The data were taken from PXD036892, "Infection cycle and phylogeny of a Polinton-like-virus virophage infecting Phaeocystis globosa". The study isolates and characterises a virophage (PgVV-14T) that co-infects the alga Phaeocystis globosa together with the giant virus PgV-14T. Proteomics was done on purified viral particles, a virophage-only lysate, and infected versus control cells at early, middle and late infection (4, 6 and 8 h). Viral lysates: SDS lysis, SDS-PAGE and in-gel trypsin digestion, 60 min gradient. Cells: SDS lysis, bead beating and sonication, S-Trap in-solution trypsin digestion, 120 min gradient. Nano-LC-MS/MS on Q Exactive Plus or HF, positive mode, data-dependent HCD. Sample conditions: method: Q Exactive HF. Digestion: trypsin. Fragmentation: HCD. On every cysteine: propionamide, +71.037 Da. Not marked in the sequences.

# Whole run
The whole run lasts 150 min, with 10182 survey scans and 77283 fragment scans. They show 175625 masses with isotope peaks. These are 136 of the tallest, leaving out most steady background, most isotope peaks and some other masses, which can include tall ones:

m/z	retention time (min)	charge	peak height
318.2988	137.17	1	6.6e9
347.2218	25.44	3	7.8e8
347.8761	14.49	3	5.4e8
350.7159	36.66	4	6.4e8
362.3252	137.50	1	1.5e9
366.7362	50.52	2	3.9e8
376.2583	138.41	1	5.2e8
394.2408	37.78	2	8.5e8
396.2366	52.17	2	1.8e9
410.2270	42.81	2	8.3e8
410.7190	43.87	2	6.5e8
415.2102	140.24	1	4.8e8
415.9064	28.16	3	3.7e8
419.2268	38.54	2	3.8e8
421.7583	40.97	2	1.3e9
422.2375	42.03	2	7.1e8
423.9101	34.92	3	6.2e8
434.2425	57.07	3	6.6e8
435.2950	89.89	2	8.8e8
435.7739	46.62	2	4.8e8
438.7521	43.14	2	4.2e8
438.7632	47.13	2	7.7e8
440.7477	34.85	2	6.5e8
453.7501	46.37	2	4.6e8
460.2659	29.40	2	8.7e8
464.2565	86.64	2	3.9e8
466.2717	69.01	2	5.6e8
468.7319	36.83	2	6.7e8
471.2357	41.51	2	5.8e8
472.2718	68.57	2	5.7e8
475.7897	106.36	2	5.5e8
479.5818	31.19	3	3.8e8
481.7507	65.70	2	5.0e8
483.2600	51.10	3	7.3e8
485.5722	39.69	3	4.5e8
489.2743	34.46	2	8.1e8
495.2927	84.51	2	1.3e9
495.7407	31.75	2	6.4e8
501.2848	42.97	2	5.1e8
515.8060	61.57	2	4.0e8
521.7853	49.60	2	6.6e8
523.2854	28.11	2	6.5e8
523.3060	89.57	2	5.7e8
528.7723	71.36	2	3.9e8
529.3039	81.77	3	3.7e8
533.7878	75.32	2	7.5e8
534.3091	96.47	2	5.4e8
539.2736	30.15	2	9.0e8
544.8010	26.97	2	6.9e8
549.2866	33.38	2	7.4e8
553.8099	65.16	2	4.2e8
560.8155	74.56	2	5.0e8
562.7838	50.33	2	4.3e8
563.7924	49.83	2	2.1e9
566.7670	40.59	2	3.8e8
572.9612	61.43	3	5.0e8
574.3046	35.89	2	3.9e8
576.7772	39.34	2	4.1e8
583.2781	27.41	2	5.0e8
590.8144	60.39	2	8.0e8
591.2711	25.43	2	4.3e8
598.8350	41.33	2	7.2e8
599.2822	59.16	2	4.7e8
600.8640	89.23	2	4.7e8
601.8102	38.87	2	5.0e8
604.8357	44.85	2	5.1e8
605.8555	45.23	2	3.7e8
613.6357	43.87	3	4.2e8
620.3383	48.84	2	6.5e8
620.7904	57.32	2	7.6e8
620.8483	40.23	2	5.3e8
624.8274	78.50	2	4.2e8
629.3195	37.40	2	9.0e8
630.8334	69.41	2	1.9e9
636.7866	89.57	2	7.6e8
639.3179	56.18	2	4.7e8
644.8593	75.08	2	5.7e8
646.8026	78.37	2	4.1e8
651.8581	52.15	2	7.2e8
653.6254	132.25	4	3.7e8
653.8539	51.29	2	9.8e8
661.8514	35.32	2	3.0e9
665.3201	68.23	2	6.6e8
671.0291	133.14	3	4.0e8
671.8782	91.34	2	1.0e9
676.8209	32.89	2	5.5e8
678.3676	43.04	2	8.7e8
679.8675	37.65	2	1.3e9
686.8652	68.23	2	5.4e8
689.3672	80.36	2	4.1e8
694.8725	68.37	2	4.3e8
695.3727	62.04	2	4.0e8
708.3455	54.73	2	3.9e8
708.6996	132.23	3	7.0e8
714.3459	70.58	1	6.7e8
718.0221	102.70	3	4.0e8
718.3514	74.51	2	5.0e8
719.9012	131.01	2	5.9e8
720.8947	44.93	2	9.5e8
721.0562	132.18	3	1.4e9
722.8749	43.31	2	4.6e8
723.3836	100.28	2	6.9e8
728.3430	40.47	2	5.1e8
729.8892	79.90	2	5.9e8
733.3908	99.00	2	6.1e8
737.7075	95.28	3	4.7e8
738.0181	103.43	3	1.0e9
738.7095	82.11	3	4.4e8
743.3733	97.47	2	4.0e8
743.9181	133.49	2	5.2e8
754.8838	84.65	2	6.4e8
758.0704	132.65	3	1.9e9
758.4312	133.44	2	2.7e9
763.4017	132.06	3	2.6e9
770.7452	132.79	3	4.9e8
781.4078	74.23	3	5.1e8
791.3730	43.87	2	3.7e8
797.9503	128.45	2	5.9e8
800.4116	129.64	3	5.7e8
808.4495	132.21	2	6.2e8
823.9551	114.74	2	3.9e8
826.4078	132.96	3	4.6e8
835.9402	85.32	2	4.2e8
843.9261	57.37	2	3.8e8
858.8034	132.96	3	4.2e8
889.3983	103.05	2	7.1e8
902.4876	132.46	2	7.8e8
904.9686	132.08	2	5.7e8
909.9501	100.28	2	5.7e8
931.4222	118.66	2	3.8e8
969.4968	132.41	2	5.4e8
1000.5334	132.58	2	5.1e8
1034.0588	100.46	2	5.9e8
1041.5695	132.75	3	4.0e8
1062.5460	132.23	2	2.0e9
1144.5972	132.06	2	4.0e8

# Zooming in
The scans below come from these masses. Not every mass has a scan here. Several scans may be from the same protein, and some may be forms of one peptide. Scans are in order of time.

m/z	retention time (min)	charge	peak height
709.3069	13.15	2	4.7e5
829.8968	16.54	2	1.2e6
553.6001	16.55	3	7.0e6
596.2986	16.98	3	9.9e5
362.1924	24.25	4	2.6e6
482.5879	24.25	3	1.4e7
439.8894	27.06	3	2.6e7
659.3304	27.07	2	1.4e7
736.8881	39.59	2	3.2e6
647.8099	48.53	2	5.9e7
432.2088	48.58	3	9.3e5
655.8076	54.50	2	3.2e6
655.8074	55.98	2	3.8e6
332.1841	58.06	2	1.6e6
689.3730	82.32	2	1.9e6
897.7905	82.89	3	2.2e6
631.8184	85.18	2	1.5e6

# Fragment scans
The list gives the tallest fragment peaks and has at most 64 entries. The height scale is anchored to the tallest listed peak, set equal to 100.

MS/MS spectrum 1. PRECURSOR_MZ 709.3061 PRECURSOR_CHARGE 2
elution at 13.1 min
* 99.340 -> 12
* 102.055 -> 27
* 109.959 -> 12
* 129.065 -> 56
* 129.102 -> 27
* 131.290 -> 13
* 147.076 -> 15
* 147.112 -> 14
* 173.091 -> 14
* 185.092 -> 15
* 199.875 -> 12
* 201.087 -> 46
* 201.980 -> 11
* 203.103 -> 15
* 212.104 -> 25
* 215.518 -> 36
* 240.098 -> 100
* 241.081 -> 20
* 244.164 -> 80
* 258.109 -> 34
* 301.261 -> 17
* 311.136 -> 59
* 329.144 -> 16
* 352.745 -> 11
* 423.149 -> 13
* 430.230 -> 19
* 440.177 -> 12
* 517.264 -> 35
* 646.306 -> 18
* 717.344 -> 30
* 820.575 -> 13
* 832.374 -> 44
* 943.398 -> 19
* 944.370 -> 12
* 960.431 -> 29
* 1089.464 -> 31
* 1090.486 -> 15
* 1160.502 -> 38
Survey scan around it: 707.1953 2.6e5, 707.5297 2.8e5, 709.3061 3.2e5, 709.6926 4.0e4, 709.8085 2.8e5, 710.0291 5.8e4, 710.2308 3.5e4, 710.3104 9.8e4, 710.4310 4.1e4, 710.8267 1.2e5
Interpreted peaks: 147.11 is y_1 +K, 244.16 is y_2 +P, 430.23 is y_4 +GE, 517.26 is y_5 +S, 646.31 is y_6 +E, 717.34 is y_7 +A, 832.37 is y_8 +D, 960.43 is y_9 +Q, 1089.46 is y_10 +E, 1160.50 is y_11 +A, 258.11 is b_2 +EQ, 329.14 is b_3 +A, 129.10 is y_1-H2O, 943.40 is y_9-NH3, 240.10 is b_2-H2O, 241.08 is b_2-NH3, 311.14 is b_3-H2O, 440.18 is b_4-H2O, 102.06 is a_1, 173.09 is int. AE-CO, 201.09 is int. AE
Candidates, best first:
#1 EQAEQDAESGEPK - 99%

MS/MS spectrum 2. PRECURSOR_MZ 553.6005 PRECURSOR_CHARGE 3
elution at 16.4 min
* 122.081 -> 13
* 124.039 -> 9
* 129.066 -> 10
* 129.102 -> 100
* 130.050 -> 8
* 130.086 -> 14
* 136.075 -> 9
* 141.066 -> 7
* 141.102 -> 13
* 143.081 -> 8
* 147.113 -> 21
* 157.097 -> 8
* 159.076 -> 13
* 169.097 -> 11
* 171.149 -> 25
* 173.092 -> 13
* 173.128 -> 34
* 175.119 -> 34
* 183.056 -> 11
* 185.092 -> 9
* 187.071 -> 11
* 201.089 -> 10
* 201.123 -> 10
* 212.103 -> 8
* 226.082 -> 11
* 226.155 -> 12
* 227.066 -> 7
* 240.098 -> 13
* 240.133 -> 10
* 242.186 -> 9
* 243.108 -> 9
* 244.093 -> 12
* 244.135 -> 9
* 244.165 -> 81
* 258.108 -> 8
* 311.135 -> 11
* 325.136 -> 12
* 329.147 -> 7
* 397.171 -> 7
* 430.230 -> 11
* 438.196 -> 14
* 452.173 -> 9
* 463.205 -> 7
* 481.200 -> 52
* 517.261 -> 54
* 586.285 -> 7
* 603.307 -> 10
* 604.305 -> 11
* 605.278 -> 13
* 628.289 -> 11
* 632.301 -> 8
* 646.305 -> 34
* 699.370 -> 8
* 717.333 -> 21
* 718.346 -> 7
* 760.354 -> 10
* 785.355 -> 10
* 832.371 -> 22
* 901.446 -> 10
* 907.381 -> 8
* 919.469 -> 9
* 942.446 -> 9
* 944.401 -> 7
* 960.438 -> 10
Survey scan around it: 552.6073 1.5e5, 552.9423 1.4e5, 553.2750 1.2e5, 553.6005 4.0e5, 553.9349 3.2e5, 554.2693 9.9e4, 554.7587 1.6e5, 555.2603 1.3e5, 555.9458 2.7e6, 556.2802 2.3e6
Relative to scan 1, this peptide measures about 241.18 Da heavier. The peaks in common include scan 1's y_1, y_2, y_4, y_5, y_6, y_7, y_8 and y_9.
Interpreted peaks: 147.11 is y_1 +K, 244.17 is y_2 +P, 430.23 is y_4 +GE, 517.26 is y_5 +S, 646.31 is y_6 +E, 717.33 is y_7 +A, 832.37 is y_8 +D, 960.44 is y_9 +Q, 242.19 is b_2 +IK, 699.37 is b_6, 942.45 is b_8 +QD, 129.10 is y_1-H2O, 130.09 is y_1-NH3, 226.16 is y_2-H2O, 628.29 is y_6-H2O, 311.14 is int. EQA-H2O, 329.15 is int. EQA
Candidates, best first:
#1 IKEQAEQDAESGEPK - 99%

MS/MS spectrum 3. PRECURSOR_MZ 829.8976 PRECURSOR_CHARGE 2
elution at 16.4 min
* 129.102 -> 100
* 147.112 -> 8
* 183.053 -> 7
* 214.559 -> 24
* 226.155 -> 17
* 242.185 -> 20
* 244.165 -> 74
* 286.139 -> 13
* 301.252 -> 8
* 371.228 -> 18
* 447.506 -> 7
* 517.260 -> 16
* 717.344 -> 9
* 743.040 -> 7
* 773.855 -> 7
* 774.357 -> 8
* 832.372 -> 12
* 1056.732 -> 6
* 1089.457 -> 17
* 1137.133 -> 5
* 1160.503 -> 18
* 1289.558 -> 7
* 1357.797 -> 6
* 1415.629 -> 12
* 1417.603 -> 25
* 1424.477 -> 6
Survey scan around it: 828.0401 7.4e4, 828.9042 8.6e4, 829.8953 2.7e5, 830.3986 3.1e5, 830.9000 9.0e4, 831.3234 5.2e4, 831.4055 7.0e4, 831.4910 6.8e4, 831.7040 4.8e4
Same neutral mass as scan 2, at another charge and at about the same time. The peaks in common include scan 2's b_2, y_1, y_2, y_5, y_7 and y_8.
Interpreted peaks: 147.11 is y_1 +K, 244.17 is y_2 +P, 517.26 is y_5 +SGE, 717.34 is y_7 +AE, 832.37 is y_8 +D, 1089.46 is y_10 +EQ, 1160.50 is y_11 +A, 1417.60 is y_13 +EQ, 242.19 is b_2 +IK, 371.23 is b_3 +E, 1415.63 is b_13, 129.10 is y_1-H2O, 226.16 is y_2-H2O
Candidates, best first:
#1 IKEQAEQDAESGEPK - 99%

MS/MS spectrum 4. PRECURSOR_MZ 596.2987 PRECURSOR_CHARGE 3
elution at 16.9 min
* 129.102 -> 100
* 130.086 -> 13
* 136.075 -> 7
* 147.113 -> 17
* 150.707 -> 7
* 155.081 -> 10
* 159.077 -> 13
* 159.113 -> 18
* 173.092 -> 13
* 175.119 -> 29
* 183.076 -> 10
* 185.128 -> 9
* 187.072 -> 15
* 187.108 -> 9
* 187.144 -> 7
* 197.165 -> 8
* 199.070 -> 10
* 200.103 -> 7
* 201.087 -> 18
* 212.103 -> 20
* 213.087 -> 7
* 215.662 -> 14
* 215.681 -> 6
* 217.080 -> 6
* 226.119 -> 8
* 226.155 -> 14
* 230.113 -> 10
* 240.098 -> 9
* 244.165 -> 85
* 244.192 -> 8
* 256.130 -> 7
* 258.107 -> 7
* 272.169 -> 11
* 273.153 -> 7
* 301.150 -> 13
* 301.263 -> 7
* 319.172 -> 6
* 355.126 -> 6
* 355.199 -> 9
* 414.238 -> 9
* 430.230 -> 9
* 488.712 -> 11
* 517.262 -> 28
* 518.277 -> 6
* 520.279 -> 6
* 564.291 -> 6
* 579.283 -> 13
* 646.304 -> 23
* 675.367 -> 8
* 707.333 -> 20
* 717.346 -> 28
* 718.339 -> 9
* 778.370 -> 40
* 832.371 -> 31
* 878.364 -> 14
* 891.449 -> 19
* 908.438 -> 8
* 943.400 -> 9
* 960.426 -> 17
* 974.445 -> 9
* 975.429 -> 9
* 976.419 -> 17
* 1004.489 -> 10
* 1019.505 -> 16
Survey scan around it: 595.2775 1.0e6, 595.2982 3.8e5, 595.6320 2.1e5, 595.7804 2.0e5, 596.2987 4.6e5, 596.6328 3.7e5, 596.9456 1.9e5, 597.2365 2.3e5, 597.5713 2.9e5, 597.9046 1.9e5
Relative to scan 3, the neutral mass is about 128.09 Da heavier. Shared peaks include scan 3's y_1, y_2, y_5, y_7 and y_8.
Interpreted peaks: 147.11 is y_1 +K, 244.17 is y_2 +P, 187.11 is y_3++ +E, 430.23 is y_4 +G, 517.26 is y_5 +S, 646.30 is y_6 +E, 717.35 is y_7 +A, 832.37 is y_8 +D, 960.43 is y_9 +Q, 414.24 is b_7++, 129.10 is y_1-H2O, 130.09 is y_1-NH3, 226.16 is y_2-H2O, 355.20 is y_3-H2O, 943.40 is y_9-NH3
Candidates, best first:
#1 KIKEQAEQDAESGEPK - 99%

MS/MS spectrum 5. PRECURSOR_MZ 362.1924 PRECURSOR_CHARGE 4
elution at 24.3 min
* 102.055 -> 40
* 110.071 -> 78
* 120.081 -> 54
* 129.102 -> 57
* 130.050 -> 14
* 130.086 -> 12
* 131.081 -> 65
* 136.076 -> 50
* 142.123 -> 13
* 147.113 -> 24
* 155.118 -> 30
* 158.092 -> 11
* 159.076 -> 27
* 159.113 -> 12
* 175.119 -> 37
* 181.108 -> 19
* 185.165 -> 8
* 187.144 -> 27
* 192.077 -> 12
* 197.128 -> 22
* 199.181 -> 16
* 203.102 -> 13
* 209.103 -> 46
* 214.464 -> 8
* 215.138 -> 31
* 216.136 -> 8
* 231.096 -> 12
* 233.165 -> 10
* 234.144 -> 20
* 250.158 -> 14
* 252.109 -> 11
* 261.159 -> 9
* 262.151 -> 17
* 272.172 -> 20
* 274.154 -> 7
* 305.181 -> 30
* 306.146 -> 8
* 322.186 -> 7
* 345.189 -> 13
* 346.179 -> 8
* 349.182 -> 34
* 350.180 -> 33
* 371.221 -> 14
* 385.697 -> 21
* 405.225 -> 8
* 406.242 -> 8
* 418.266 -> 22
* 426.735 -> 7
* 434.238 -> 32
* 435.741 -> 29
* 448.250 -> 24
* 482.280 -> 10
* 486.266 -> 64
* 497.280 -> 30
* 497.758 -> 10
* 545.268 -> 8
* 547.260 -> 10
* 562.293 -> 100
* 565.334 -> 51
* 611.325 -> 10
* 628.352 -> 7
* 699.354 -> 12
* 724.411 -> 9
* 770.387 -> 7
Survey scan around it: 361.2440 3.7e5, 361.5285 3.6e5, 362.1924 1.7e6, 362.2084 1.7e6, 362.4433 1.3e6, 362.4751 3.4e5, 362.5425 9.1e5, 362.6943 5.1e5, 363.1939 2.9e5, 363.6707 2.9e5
Interpreted peaks: no ion series assigned
Candidates, best first: no confident match

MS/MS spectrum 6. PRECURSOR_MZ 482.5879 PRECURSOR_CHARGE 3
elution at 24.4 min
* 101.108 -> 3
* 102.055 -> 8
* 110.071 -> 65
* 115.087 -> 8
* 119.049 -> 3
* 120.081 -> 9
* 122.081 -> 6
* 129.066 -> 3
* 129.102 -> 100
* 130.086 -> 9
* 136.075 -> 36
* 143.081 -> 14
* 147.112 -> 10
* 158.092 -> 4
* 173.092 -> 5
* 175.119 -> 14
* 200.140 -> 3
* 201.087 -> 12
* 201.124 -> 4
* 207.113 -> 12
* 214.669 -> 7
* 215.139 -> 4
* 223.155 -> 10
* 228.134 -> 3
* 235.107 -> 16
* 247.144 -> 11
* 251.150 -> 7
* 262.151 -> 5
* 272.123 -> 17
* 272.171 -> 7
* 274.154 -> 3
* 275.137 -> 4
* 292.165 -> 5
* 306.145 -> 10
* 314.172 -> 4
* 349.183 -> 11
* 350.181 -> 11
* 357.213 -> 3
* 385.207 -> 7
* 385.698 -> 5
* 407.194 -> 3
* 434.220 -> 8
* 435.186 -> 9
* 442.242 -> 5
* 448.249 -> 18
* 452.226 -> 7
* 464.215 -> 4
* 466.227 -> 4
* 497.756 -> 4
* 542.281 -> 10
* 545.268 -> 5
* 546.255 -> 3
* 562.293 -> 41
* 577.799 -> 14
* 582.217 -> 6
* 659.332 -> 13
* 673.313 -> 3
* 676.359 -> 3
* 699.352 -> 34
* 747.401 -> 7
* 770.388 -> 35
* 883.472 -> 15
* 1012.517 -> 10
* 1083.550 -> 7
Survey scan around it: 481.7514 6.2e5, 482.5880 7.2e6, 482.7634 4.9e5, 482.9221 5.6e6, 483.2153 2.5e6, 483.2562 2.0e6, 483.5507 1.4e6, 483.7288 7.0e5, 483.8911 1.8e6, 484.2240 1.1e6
Interpreted peaks: no ion series assigned
Candidates, best first: unknown

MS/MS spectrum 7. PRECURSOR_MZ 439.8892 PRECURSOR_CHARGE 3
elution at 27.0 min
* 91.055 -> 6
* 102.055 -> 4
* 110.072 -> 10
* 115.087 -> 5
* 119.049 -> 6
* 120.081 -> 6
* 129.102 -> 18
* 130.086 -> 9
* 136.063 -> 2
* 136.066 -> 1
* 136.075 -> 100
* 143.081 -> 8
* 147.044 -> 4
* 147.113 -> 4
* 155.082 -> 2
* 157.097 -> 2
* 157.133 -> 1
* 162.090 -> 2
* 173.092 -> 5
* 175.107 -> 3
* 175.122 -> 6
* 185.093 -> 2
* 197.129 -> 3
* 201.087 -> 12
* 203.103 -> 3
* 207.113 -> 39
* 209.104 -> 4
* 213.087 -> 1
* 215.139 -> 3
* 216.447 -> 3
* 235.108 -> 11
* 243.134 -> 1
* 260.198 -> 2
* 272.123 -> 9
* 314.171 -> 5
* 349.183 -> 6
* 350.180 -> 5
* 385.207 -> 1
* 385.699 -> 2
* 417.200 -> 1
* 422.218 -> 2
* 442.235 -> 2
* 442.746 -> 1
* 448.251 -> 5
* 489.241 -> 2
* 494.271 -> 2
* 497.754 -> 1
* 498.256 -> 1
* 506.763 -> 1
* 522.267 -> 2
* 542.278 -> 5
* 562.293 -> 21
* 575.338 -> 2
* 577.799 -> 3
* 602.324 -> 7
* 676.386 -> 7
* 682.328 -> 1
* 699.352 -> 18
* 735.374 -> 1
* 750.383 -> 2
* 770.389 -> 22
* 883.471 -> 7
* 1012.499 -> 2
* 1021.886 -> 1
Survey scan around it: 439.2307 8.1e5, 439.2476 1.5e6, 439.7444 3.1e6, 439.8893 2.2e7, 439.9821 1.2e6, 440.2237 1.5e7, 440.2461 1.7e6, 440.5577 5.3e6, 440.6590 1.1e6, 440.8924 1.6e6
Interpreted peaks: no ion series assigned
Candidates, best first: unassigned

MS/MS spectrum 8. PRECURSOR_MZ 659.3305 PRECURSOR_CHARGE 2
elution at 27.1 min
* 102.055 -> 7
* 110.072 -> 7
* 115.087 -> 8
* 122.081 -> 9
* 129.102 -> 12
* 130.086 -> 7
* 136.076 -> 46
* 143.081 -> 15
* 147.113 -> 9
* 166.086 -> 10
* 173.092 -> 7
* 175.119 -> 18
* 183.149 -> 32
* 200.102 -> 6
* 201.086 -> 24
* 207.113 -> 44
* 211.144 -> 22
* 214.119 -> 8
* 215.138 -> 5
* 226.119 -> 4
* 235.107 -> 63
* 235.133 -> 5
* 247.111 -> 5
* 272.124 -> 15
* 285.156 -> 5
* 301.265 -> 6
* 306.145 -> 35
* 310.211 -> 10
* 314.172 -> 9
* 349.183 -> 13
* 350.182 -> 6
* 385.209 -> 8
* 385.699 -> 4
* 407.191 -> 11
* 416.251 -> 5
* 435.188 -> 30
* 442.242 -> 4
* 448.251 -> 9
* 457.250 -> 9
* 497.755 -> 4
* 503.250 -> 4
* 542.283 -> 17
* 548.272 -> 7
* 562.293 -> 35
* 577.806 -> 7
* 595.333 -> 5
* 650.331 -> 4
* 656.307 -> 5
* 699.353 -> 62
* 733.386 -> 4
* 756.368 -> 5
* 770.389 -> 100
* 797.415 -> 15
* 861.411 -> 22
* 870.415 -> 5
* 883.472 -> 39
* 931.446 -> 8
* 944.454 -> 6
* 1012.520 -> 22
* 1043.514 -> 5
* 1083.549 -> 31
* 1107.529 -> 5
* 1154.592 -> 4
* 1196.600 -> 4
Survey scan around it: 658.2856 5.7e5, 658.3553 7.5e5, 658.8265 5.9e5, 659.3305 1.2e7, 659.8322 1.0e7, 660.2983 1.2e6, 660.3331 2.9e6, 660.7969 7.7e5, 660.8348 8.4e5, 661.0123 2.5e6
Interpreted peaks: no ion series assigned
Candidates, best first: unassigned

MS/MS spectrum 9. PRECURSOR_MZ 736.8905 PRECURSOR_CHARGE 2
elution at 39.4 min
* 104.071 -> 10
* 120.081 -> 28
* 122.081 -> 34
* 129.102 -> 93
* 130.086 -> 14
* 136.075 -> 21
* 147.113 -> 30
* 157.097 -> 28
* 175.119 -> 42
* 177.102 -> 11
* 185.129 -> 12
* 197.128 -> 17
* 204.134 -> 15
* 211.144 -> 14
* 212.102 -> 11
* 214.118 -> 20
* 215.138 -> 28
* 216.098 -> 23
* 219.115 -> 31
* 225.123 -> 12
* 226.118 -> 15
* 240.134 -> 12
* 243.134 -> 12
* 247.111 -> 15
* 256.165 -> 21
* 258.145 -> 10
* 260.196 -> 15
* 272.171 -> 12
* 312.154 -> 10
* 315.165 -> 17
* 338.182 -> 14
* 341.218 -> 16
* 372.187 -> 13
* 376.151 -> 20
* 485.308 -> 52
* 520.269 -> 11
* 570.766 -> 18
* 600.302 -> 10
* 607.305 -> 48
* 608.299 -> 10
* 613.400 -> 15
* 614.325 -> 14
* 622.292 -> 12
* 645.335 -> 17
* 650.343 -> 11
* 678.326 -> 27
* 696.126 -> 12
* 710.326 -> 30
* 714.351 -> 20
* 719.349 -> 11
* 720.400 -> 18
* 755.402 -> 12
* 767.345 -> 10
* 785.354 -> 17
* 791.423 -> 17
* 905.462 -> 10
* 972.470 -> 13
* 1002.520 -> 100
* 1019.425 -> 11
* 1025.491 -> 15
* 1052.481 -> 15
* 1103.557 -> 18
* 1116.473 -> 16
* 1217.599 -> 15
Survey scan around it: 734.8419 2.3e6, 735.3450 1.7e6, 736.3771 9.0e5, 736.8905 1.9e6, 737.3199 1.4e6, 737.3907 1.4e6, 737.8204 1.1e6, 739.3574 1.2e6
Interpreted peaks: 147.11 is y_1 +K, 204.13 is y_2 +G, 520.27 is y_6, 607.31 is y_7 +S, 791.42 is y_9 +AI, 905.46 is y_10 +N, 1002.52 is y_11 +P, 1103.56 is y_12 +T, 1217.60 is y_13 +N, 157.10 is b_2 +GV, 256.17 is b_3 +V, 130.09 is y_1-NH3, 600.30 is y_13-H2O++, 129.10 is a_2, 216.10 is int. ASG, 240.13 is int. ISG-H2O, 258.15 is int. ISG, 315.17 is int. VNT
Candidates, best first:
#1 GVVNTPNAISGTASGK - 99%

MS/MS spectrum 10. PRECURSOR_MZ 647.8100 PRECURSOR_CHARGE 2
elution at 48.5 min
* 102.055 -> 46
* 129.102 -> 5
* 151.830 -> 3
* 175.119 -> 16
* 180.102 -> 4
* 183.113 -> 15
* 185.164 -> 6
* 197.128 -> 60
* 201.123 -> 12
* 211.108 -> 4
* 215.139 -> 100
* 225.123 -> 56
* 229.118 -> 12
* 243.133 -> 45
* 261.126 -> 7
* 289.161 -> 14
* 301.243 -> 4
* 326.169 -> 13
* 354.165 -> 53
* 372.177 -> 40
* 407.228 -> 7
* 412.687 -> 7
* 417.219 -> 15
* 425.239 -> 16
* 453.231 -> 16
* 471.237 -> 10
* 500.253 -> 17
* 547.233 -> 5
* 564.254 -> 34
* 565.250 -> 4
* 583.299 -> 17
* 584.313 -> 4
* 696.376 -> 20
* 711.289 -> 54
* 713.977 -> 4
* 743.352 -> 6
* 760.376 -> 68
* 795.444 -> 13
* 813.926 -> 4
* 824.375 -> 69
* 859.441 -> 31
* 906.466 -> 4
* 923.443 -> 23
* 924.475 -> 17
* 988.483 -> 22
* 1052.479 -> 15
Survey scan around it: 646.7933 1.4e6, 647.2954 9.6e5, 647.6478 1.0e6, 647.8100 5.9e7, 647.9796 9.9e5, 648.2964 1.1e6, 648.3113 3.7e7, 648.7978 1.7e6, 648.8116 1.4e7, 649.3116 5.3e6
Interpreted peaks: 175.12 is y_1 +R, 289.16 is y_2 +N, 417.22 is y_3 +Q, 564.25 is y_4 +M(+15.99), 711.29 is y_5 +M(+15.99), 824.38 is y_6 +L, 412.69 is y_6++, 923.44 is y_7 +V, 1052.48 is y_8 +E, 243.13 is b_2 +EL, 372.18 is b_3 +E, 500.25 is y_4-CH4SO, 547.23 is y_4-NH3, 760.38 is y_6-CH4SO, 859.44 is y_7-CH4SO, 988.48 is y_8-CH4SO, 225.12 is b_2-H2O, 354.17 is b_3-H2O, 453.23 is b_4-H2O, 102.06 is a_1, 215.14 is a_2, 201.12 is int. EV-CO, 211.11 is int. EV-H2O, 229.12 is int. EV, 261.13 is int. LM(+15.99)
Candidates, best first:
#1 ELEVLM(+15.99)M(+15.99)QNR - 99%

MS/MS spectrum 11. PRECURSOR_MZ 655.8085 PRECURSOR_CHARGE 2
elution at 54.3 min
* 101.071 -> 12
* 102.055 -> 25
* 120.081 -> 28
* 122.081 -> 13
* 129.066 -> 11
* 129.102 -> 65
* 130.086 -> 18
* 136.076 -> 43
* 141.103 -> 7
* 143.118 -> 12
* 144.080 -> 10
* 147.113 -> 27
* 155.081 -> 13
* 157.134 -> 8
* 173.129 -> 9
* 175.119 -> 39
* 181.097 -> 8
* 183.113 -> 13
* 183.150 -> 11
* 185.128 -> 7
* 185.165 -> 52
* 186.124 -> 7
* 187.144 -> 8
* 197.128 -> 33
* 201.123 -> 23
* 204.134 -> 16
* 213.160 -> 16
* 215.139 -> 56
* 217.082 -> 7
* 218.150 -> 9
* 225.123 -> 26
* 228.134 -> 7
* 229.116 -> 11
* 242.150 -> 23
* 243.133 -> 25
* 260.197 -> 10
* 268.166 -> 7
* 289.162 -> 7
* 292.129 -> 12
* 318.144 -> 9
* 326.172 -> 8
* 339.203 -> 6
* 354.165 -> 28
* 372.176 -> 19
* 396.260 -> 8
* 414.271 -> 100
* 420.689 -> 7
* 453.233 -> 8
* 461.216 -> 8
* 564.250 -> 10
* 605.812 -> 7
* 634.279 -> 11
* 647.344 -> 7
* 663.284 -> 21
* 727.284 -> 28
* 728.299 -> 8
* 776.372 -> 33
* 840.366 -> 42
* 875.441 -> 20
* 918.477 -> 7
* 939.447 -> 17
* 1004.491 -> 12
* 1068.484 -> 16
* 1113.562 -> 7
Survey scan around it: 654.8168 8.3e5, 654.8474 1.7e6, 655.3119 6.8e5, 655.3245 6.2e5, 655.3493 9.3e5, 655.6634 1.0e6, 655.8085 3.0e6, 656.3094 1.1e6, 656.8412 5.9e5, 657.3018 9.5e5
Against scan 10, the neutral mass is about 16.00 Da heavier. The peaks in common include scan 10's b_2, b_3, y_1, y_2 and y_4. Shifted by that mass, divided by the ion's charge: that scan's y_5 to 727.28, y_6 to 840.37, y_6++ to 420.69, y_7 to 939.45, y_8 to 1068.48.
Interpreted peaks: 175.12 is y_1 +R, 289.16 is y_2 +N, 564.25 is y_4 +M(+15.99)Q, 727.28 is y_5 +M(+31.99), 840.37 is y_6 +L, 420.69 is y_6++, 939.45 is y_7 +V, 1068.48 is y_8 +E, 243.13 is b_2 +EL, 372.18 is b_3 +E, 663.28 is y_5-CH4SO, 776.37 is y_6-CH4SO, 875.44 is y_7-CH4SO, 225.12 is b_2-H2O, 354.17 is b_3-H2O, 453.23 is b_4-H2O, 102.06 is a_1, 215.14 is a_2, 101.07 is immonium Q
Candidates, best first:
#1 ELEVLM(+31.99)M(+15.99)QNR - 90%

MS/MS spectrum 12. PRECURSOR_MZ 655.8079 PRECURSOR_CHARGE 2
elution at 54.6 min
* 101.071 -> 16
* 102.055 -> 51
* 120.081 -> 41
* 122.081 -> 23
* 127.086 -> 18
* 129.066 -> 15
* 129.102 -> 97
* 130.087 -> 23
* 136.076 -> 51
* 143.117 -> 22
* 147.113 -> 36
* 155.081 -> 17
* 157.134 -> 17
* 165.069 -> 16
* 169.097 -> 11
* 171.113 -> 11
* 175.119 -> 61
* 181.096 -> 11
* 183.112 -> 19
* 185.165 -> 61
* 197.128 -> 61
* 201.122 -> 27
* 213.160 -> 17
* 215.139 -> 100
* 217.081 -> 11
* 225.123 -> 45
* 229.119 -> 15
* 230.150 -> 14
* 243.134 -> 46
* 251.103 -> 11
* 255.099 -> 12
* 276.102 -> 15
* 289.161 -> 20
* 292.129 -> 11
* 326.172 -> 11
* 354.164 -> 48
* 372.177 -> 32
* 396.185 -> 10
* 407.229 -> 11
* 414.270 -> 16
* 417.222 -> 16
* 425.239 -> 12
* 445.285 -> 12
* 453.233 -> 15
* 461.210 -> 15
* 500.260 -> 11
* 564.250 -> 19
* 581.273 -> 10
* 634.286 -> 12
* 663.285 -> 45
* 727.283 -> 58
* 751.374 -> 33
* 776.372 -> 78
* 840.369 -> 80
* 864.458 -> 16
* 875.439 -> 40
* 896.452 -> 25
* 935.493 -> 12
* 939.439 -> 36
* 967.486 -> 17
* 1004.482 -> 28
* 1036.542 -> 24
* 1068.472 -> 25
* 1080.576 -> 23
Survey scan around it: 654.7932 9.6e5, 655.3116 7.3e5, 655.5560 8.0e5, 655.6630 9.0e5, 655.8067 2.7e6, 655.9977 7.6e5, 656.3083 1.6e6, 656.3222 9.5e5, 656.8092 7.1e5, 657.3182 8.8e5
The same precursor as scan 11 and at about the same time. Shared peaks include that scan's b_3, y_1, y_2, y_4, y_5, y_6, y_7 and y_8.
Interpreted peaks: 175.12 is y_1 +R, 289.16 is y_2 +N, 417.22 is y_3 +Q, 564.25 is y_4 +M(+15.99), 727.28 is y_5 +M(+31.99), 840.37 is y_6 +L, 939.44 is y_7 +V, 1068.47 is y_8 +E, 243.13 is b_2 +EL, 372.18 is b_3 +E, 500.26 is y_4-CH4SO, 663.29 is y_5-CH4SO, 776.37 is y_6-CH4SO, 875.44 is y_7-CH4SO, 1004.48 is y_8-CH4SO, 225.12 is b_2-H2O, 354.16 is b_3-H2O, 453.23 is b_4-H2O, 102.06 is a_1, 215.14 is a_2, 101.07 is immonium Q
Candidates, best first:
#1 ELEVLM(+31.99)M(+15.99)QNR - 90%

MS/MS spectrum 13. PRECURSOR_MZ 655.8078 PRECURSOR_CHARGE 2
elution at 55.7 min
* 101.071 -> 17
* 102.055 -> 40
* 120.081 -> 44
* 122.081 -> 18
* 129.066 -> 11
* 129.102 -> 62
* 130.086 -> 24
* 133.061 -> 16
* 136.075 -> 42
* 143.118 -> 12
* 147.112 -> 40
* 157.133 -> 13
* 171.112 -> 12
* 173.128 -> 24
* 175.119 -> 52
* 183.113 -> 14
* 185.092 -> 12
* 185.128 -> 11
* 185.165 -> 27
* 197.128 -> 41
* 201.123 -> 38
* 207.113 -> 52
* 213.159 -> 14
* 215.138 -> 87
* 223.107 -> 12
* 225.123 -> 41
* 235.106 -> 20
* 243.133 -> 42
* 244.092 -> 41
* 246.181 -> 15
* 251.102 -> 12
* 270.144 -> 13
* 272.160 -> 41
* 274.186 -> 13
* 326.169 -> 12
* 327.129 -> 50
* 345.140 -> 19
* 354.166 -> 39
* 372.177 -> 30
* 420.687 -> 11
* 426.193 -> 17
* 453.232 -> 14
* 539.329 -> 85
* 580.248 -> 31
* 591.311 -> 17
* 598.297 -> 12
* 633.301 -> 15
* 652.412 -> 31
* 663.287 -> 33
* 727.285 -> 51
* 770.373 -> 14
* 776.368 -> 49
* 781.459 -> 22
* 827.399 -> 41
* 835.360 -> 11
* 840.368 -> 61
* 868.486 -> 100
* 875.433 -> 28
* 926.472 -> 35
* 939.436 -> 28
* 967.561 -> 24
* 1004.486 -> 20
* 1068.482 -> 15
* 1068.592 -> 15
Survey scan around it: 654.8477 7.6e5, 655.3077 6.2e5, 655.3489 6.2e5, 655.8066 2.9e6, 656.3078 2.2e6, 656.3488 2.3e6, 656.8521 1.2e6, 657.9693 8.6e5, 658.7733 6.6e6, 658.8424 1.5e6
The same precursor as scan 12. A modification may sit on another residue here, which would move the fragments between the two sites. Shared peaks include scan 12's b_2, b_3, y_1, y_5, y_6, y_7 and y_8.
Interpreted peaks: 175.12 is y_1 +R, 580.25 is y_4 +M(+31.99)QN, 727.29 is y_5 +M(+15.99), 840.37 is y_6 +L, 420.69 is y_6++, 939.44 is y_7 +V, 1068.48 is y_8 +E, 243.13 is b_2 +EL, 372.18 is b_3 +E, 663.29 is y_5-CH4SO, 776.37 is y_6-CH4SO, 875.43 is y_7-CH4SO, 1004.49 is y_8-CH4SO, 225.12 is b_2-H2O, 354.17 is b_3-H2O, 453.23 is b_4-H2O, 102.06 is a_1, 215.14 is a_2, 101.07 is immonium Q
Candidates, best first:
#1 ELEVLM(+15.99)M(+31.99)QNR - 85%
#2 something else - 15%

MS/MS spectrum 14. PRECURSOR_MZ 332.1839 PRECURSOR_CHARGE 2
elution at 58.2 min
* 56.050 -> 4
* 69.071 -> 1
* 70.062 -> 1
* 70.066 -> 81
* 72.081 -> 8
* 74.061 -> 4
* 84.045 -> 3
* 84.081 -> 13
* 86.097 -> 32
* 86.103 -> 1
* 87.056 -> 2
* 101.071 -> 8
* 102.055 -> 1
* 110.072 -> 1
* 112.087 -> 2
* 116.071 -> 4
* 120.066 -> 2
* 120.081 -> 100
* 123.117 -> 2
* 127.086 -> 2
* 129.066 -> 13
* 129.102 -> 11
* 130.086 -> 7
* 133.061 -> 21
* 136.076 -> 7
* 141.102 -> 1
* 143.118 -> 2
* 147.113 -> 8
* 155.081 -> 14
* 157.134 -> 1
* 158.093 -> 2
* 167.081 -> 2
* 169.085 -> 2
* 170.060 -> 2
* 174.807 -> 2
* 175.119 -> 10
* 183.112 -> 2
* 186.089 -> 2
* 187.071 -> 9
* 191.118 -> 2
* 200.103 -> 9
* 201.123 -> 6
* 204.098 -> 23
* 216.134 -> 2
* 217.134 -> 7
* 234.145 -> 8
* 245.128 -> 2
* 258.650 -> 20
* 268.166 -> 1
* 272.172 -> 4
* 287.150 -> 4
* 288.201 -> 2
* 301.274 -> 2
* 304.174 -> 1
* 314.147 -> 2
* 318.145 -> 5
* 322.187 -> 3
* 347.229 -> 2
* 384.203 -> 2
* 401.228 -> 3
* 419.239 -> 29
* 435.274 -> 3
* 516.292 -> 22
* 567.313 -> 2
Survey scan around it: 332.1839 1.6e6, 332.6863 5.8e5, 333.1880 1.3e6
Interpreted peaks: no ion series assigned
Candidates, best first: unidentified

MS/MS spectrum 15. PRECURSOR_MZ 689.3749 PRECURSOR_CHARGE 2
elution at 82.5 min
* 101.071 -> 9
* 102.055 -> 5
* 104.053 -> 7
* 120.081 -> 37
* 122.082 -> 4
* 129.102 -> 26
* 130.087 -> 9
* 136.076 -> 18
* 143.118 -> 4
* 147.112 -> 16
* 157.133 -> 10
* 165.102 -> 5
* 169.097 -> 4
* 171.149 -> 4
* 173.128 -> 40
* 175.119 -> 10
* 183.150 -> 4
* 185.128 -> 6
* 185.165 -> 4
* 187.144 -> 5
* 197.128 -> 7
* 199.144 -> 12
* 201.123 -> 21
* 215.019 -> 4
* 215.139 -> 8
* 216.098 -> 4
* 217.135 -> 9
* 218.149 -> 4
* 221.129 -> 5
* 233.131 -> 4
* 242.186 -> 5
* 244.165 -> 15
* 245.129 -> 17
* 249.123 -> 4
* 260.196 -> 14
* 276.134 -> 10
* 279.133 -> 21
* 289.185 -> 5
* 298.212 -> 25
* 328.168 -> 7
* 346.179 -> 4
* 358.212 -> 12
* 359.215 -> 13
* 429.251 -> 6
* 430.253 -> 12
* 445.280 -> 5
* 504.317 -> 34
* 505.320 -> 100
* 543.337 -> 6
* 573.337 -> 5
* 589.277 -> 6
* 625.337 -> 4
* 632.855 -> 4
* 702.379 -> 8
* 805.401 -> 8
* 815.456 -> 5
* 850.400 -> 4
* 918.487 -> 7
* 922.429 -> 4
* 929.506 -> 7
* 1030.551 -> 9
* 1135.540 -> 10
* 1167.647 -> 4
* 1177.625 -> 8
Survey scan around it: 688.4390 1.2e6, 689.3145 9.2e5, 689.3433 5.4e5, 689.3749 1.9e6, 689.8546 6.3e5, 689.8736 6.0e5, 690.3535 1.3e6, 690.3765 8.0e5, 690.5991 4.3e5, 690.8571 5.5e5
Interpreted peaks: 147.11 is y_1 +K, 218.15 is y_2 +A, 289.19 is y_3 +A, 445.28 is y_5 +GV, 573.34 is y_6 +Q, 702.38 is y_7 +E, 815.46 is y_8 +L, 929.51 is y_9 +N, 215.14 is b_2 +TI, 805.40 is b_7, 129.10 is y_1-H2O, 130.09 is y_1-NH3, 201.12 is y_2-NH3, 197.13 is b_2-H2O, 187.14 is a_2, 101.07 is immonium Q, 102.06 is immonium E, 120.08 is immonium F
Candidates, best first:
#1 TIFSNLEQGVAAK - 95%

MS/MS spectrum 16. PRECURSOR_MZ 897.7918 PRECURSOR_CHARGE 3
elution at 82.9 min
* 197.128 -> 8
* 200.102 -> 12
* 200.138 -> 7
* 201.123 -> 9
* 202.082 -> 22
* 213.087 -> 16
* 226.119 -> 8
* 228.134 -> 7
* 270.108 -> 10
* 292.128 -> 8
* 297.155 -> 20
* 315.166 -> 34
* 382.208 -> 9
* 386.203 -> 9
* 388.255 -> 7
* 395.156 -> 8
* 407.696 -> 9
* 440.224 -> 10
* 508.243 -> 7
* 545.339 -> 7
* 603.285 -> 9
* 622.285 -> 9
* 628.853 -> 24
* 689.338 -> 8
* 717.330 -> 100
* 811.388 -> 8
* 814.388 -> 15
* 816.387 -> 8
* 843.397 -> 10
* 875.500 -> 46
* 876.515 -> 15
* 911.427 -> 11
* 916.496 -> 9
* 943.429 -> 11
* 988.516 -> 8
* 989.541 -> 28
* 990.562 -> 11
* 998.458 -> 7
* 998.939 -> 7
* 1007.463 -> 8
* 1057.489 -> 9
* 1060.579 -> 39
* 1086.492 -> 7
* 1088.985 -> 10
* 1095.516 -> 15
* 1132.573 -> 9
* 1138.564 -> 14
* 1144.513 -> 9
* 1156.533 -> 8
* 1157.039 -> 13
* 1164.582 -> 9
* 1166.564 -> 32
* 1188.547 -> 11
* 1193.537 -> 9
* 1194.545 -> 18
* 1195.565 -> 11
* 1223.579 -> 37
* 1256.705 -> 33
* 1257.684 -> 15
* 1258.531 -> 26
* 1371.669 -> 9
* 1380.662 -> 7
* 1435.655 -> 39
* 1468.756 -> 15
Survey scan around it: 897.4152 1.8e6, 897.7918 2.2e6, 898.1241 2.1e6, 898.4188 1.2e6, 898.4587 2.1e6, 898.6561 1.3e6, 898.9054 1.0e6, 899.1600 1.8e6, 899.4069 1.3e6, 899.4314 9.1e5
Interpreted peaks: 388.26 is y_4, 875.50 is y_8, 989.54 is y_9 +N, 1060.58 is y_10 +A, 1256.71 is y_12 +PV, 628.85 is y_12++, 1468.76 is y_14 +PD, 440.22 is b_4, 603.29 is b_5 +Y, 717.33 is b_6 +N, 814.39 is b_7 +P, 407.70 is b_7++, 911.43 is b_8 +P, 1095.52 is b_10 +PS, 1166.56 is b_11 +A, 1223.58 is b_12 +G, 1435.66 is b_14 +PD, 816.39 is b_16++ +PV, 843.40 is b_17-NH3++, 689.34 is a_6, 1138.56 is a_11, 197.13 is int. PV, 200.14 is int. NL-CO, 213.09 is int. PD, 226.12 is int. AGP, 228.13 is int. NL, 270.11 is int. GPD, 382.21 is int. PVAN
Candidates, best first:
#1 RPADYNPPPSAGPDPVANPNLYAAVK - 99%

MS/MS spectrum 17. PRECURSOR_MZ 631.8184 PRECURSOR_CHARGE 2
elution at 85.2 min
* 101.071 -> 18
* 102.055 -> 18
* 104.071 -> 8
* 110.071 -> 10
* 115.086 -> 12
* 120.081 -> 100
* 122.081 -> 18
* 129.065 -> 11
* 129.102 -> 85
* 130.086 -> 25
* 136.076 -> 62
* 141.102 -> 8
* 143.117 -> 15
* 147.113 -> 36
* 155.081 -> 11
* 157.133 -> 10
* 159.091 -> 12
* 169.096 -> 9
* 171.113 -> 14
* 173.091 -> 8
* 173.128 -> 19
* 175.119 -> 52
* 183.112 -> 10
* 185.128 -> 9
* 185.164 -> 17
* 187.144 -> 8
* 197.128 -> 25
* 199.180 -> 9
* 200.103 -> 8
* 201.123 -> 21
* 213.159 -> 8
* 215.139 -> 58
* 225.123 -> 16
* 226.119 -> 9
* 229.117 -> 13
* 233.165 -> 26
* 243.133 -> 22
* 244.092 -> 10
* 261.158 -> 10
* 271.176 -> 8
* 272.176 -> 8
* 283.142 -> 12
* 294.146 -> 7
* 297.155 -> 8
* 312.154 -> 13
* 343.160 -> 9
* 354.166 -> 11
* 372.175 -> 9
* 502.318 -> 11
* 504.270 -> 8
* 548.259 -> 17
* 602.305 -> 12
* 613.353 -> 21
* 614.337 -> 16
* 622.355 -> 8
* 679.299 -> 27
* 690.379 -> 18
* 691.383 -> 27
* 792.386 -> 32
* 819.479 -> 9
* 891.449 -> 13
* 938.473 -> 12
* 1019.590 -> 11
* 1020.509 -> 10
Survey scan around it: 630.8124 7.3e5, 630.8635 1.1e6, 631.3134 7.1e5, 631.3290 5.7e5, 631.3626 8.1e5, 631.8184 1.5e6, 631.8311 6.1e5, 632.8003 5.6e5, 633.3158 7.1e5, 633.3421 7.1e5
Relative to scan 10, this peptide measures about 31.98 Da lighter. Recurring here: scan 10's b_2, b_3 and y_1. Moved by the same mass: scan 10's y_5 to 679.30, y_6 to 792.39, y_7 to 891.45.
Interpreted peaks: 175.12 is y_1 +R, 548.26 is y_4 +MQN, 679.30 is y_5 +M, 792.39 is y_6 +L, 891.45 is y_7 +V, 243.13 is b_2 +EL, 372.18 is b_3 +E, 225.12 is b_2-H2O, 354.17 is b_3-H2O, 102.06 is a_1, 215.14 is a_2, 101.07 is immonium Q
Candidates, best first:
#1 ELEVLMMQNR - 99%

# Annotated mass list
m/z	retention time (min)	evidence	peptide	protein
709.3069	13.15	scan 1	EQAEQDAESGEPK	Uncharacterized protein (A0A7S0EXL1)
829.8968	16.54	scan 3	IKEQAEQDAESGEPK	Uncharacterized protein (A0A7S0EXL1)
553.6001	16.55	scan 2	IKEQAEQDAESGEPK	Uncharacterized protein (A0A7S0EXL1)
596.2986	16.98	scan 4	KIKEQAEQDAESGEPK	Uncharacterized protein (A0A7S0EXL1)
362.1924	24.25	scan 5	unknown	-
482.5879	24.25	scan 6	unknown	-
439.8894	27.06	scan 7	unknown	-
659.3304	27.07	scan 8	unknown	-
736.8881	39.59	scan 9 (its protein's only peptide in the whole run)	GVVNTPNAISGTASGK	J domain-containing protein (A0A7S0ERL3) (rests on one peptide)
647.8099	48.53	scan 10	ELEVLM(+15.99)M(+15.99)QNR	Ribosomal protein L32 (A0A7S0EVQ0)
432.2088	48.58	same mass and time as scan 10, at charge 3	ELEVLM(+15.99)M(+15.99)QNR	Ribosomal protein L32 (A0A7S0EVQ0)
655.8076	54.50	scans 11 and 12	ELEVLM(+31.99)M(+15.99)QNR	Ribosomal protein L32 (A0A7S0EVQ0)
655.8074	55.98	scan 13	ELEVLM(+15.99)M(+31.99)QNR	Ribosomal protein L32 (A0A7S0EVQ0)
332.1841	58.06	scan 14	unknown	-
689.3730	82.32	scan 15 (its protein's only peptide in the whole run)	TIFSNLEQGVAAK	Ribosome maturation protein SDO1/SBDS N-terminal domain-containing protein (A0A7S0F5F6) (rests on one peptide)
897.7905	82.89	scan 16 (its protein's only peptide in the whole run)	RPADYNPPPSAGPDPVANPNLYAAVK	RRM domain-containing protein (A0A7S0E4I2) (rests on one peptide)
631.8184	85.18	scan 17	ELEVLMMQNR	Ribosomal protein L32 (A0A7S0EVQ0)

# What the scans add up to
- Scans 1, 2, 3 and 4: 3 peptides of Uncharacterized protein (PANT1444_LOCUS14244, A0A7S0EXL1, Phaeocystis antarctica). These scans cover residues 53-68 of its 185 residues.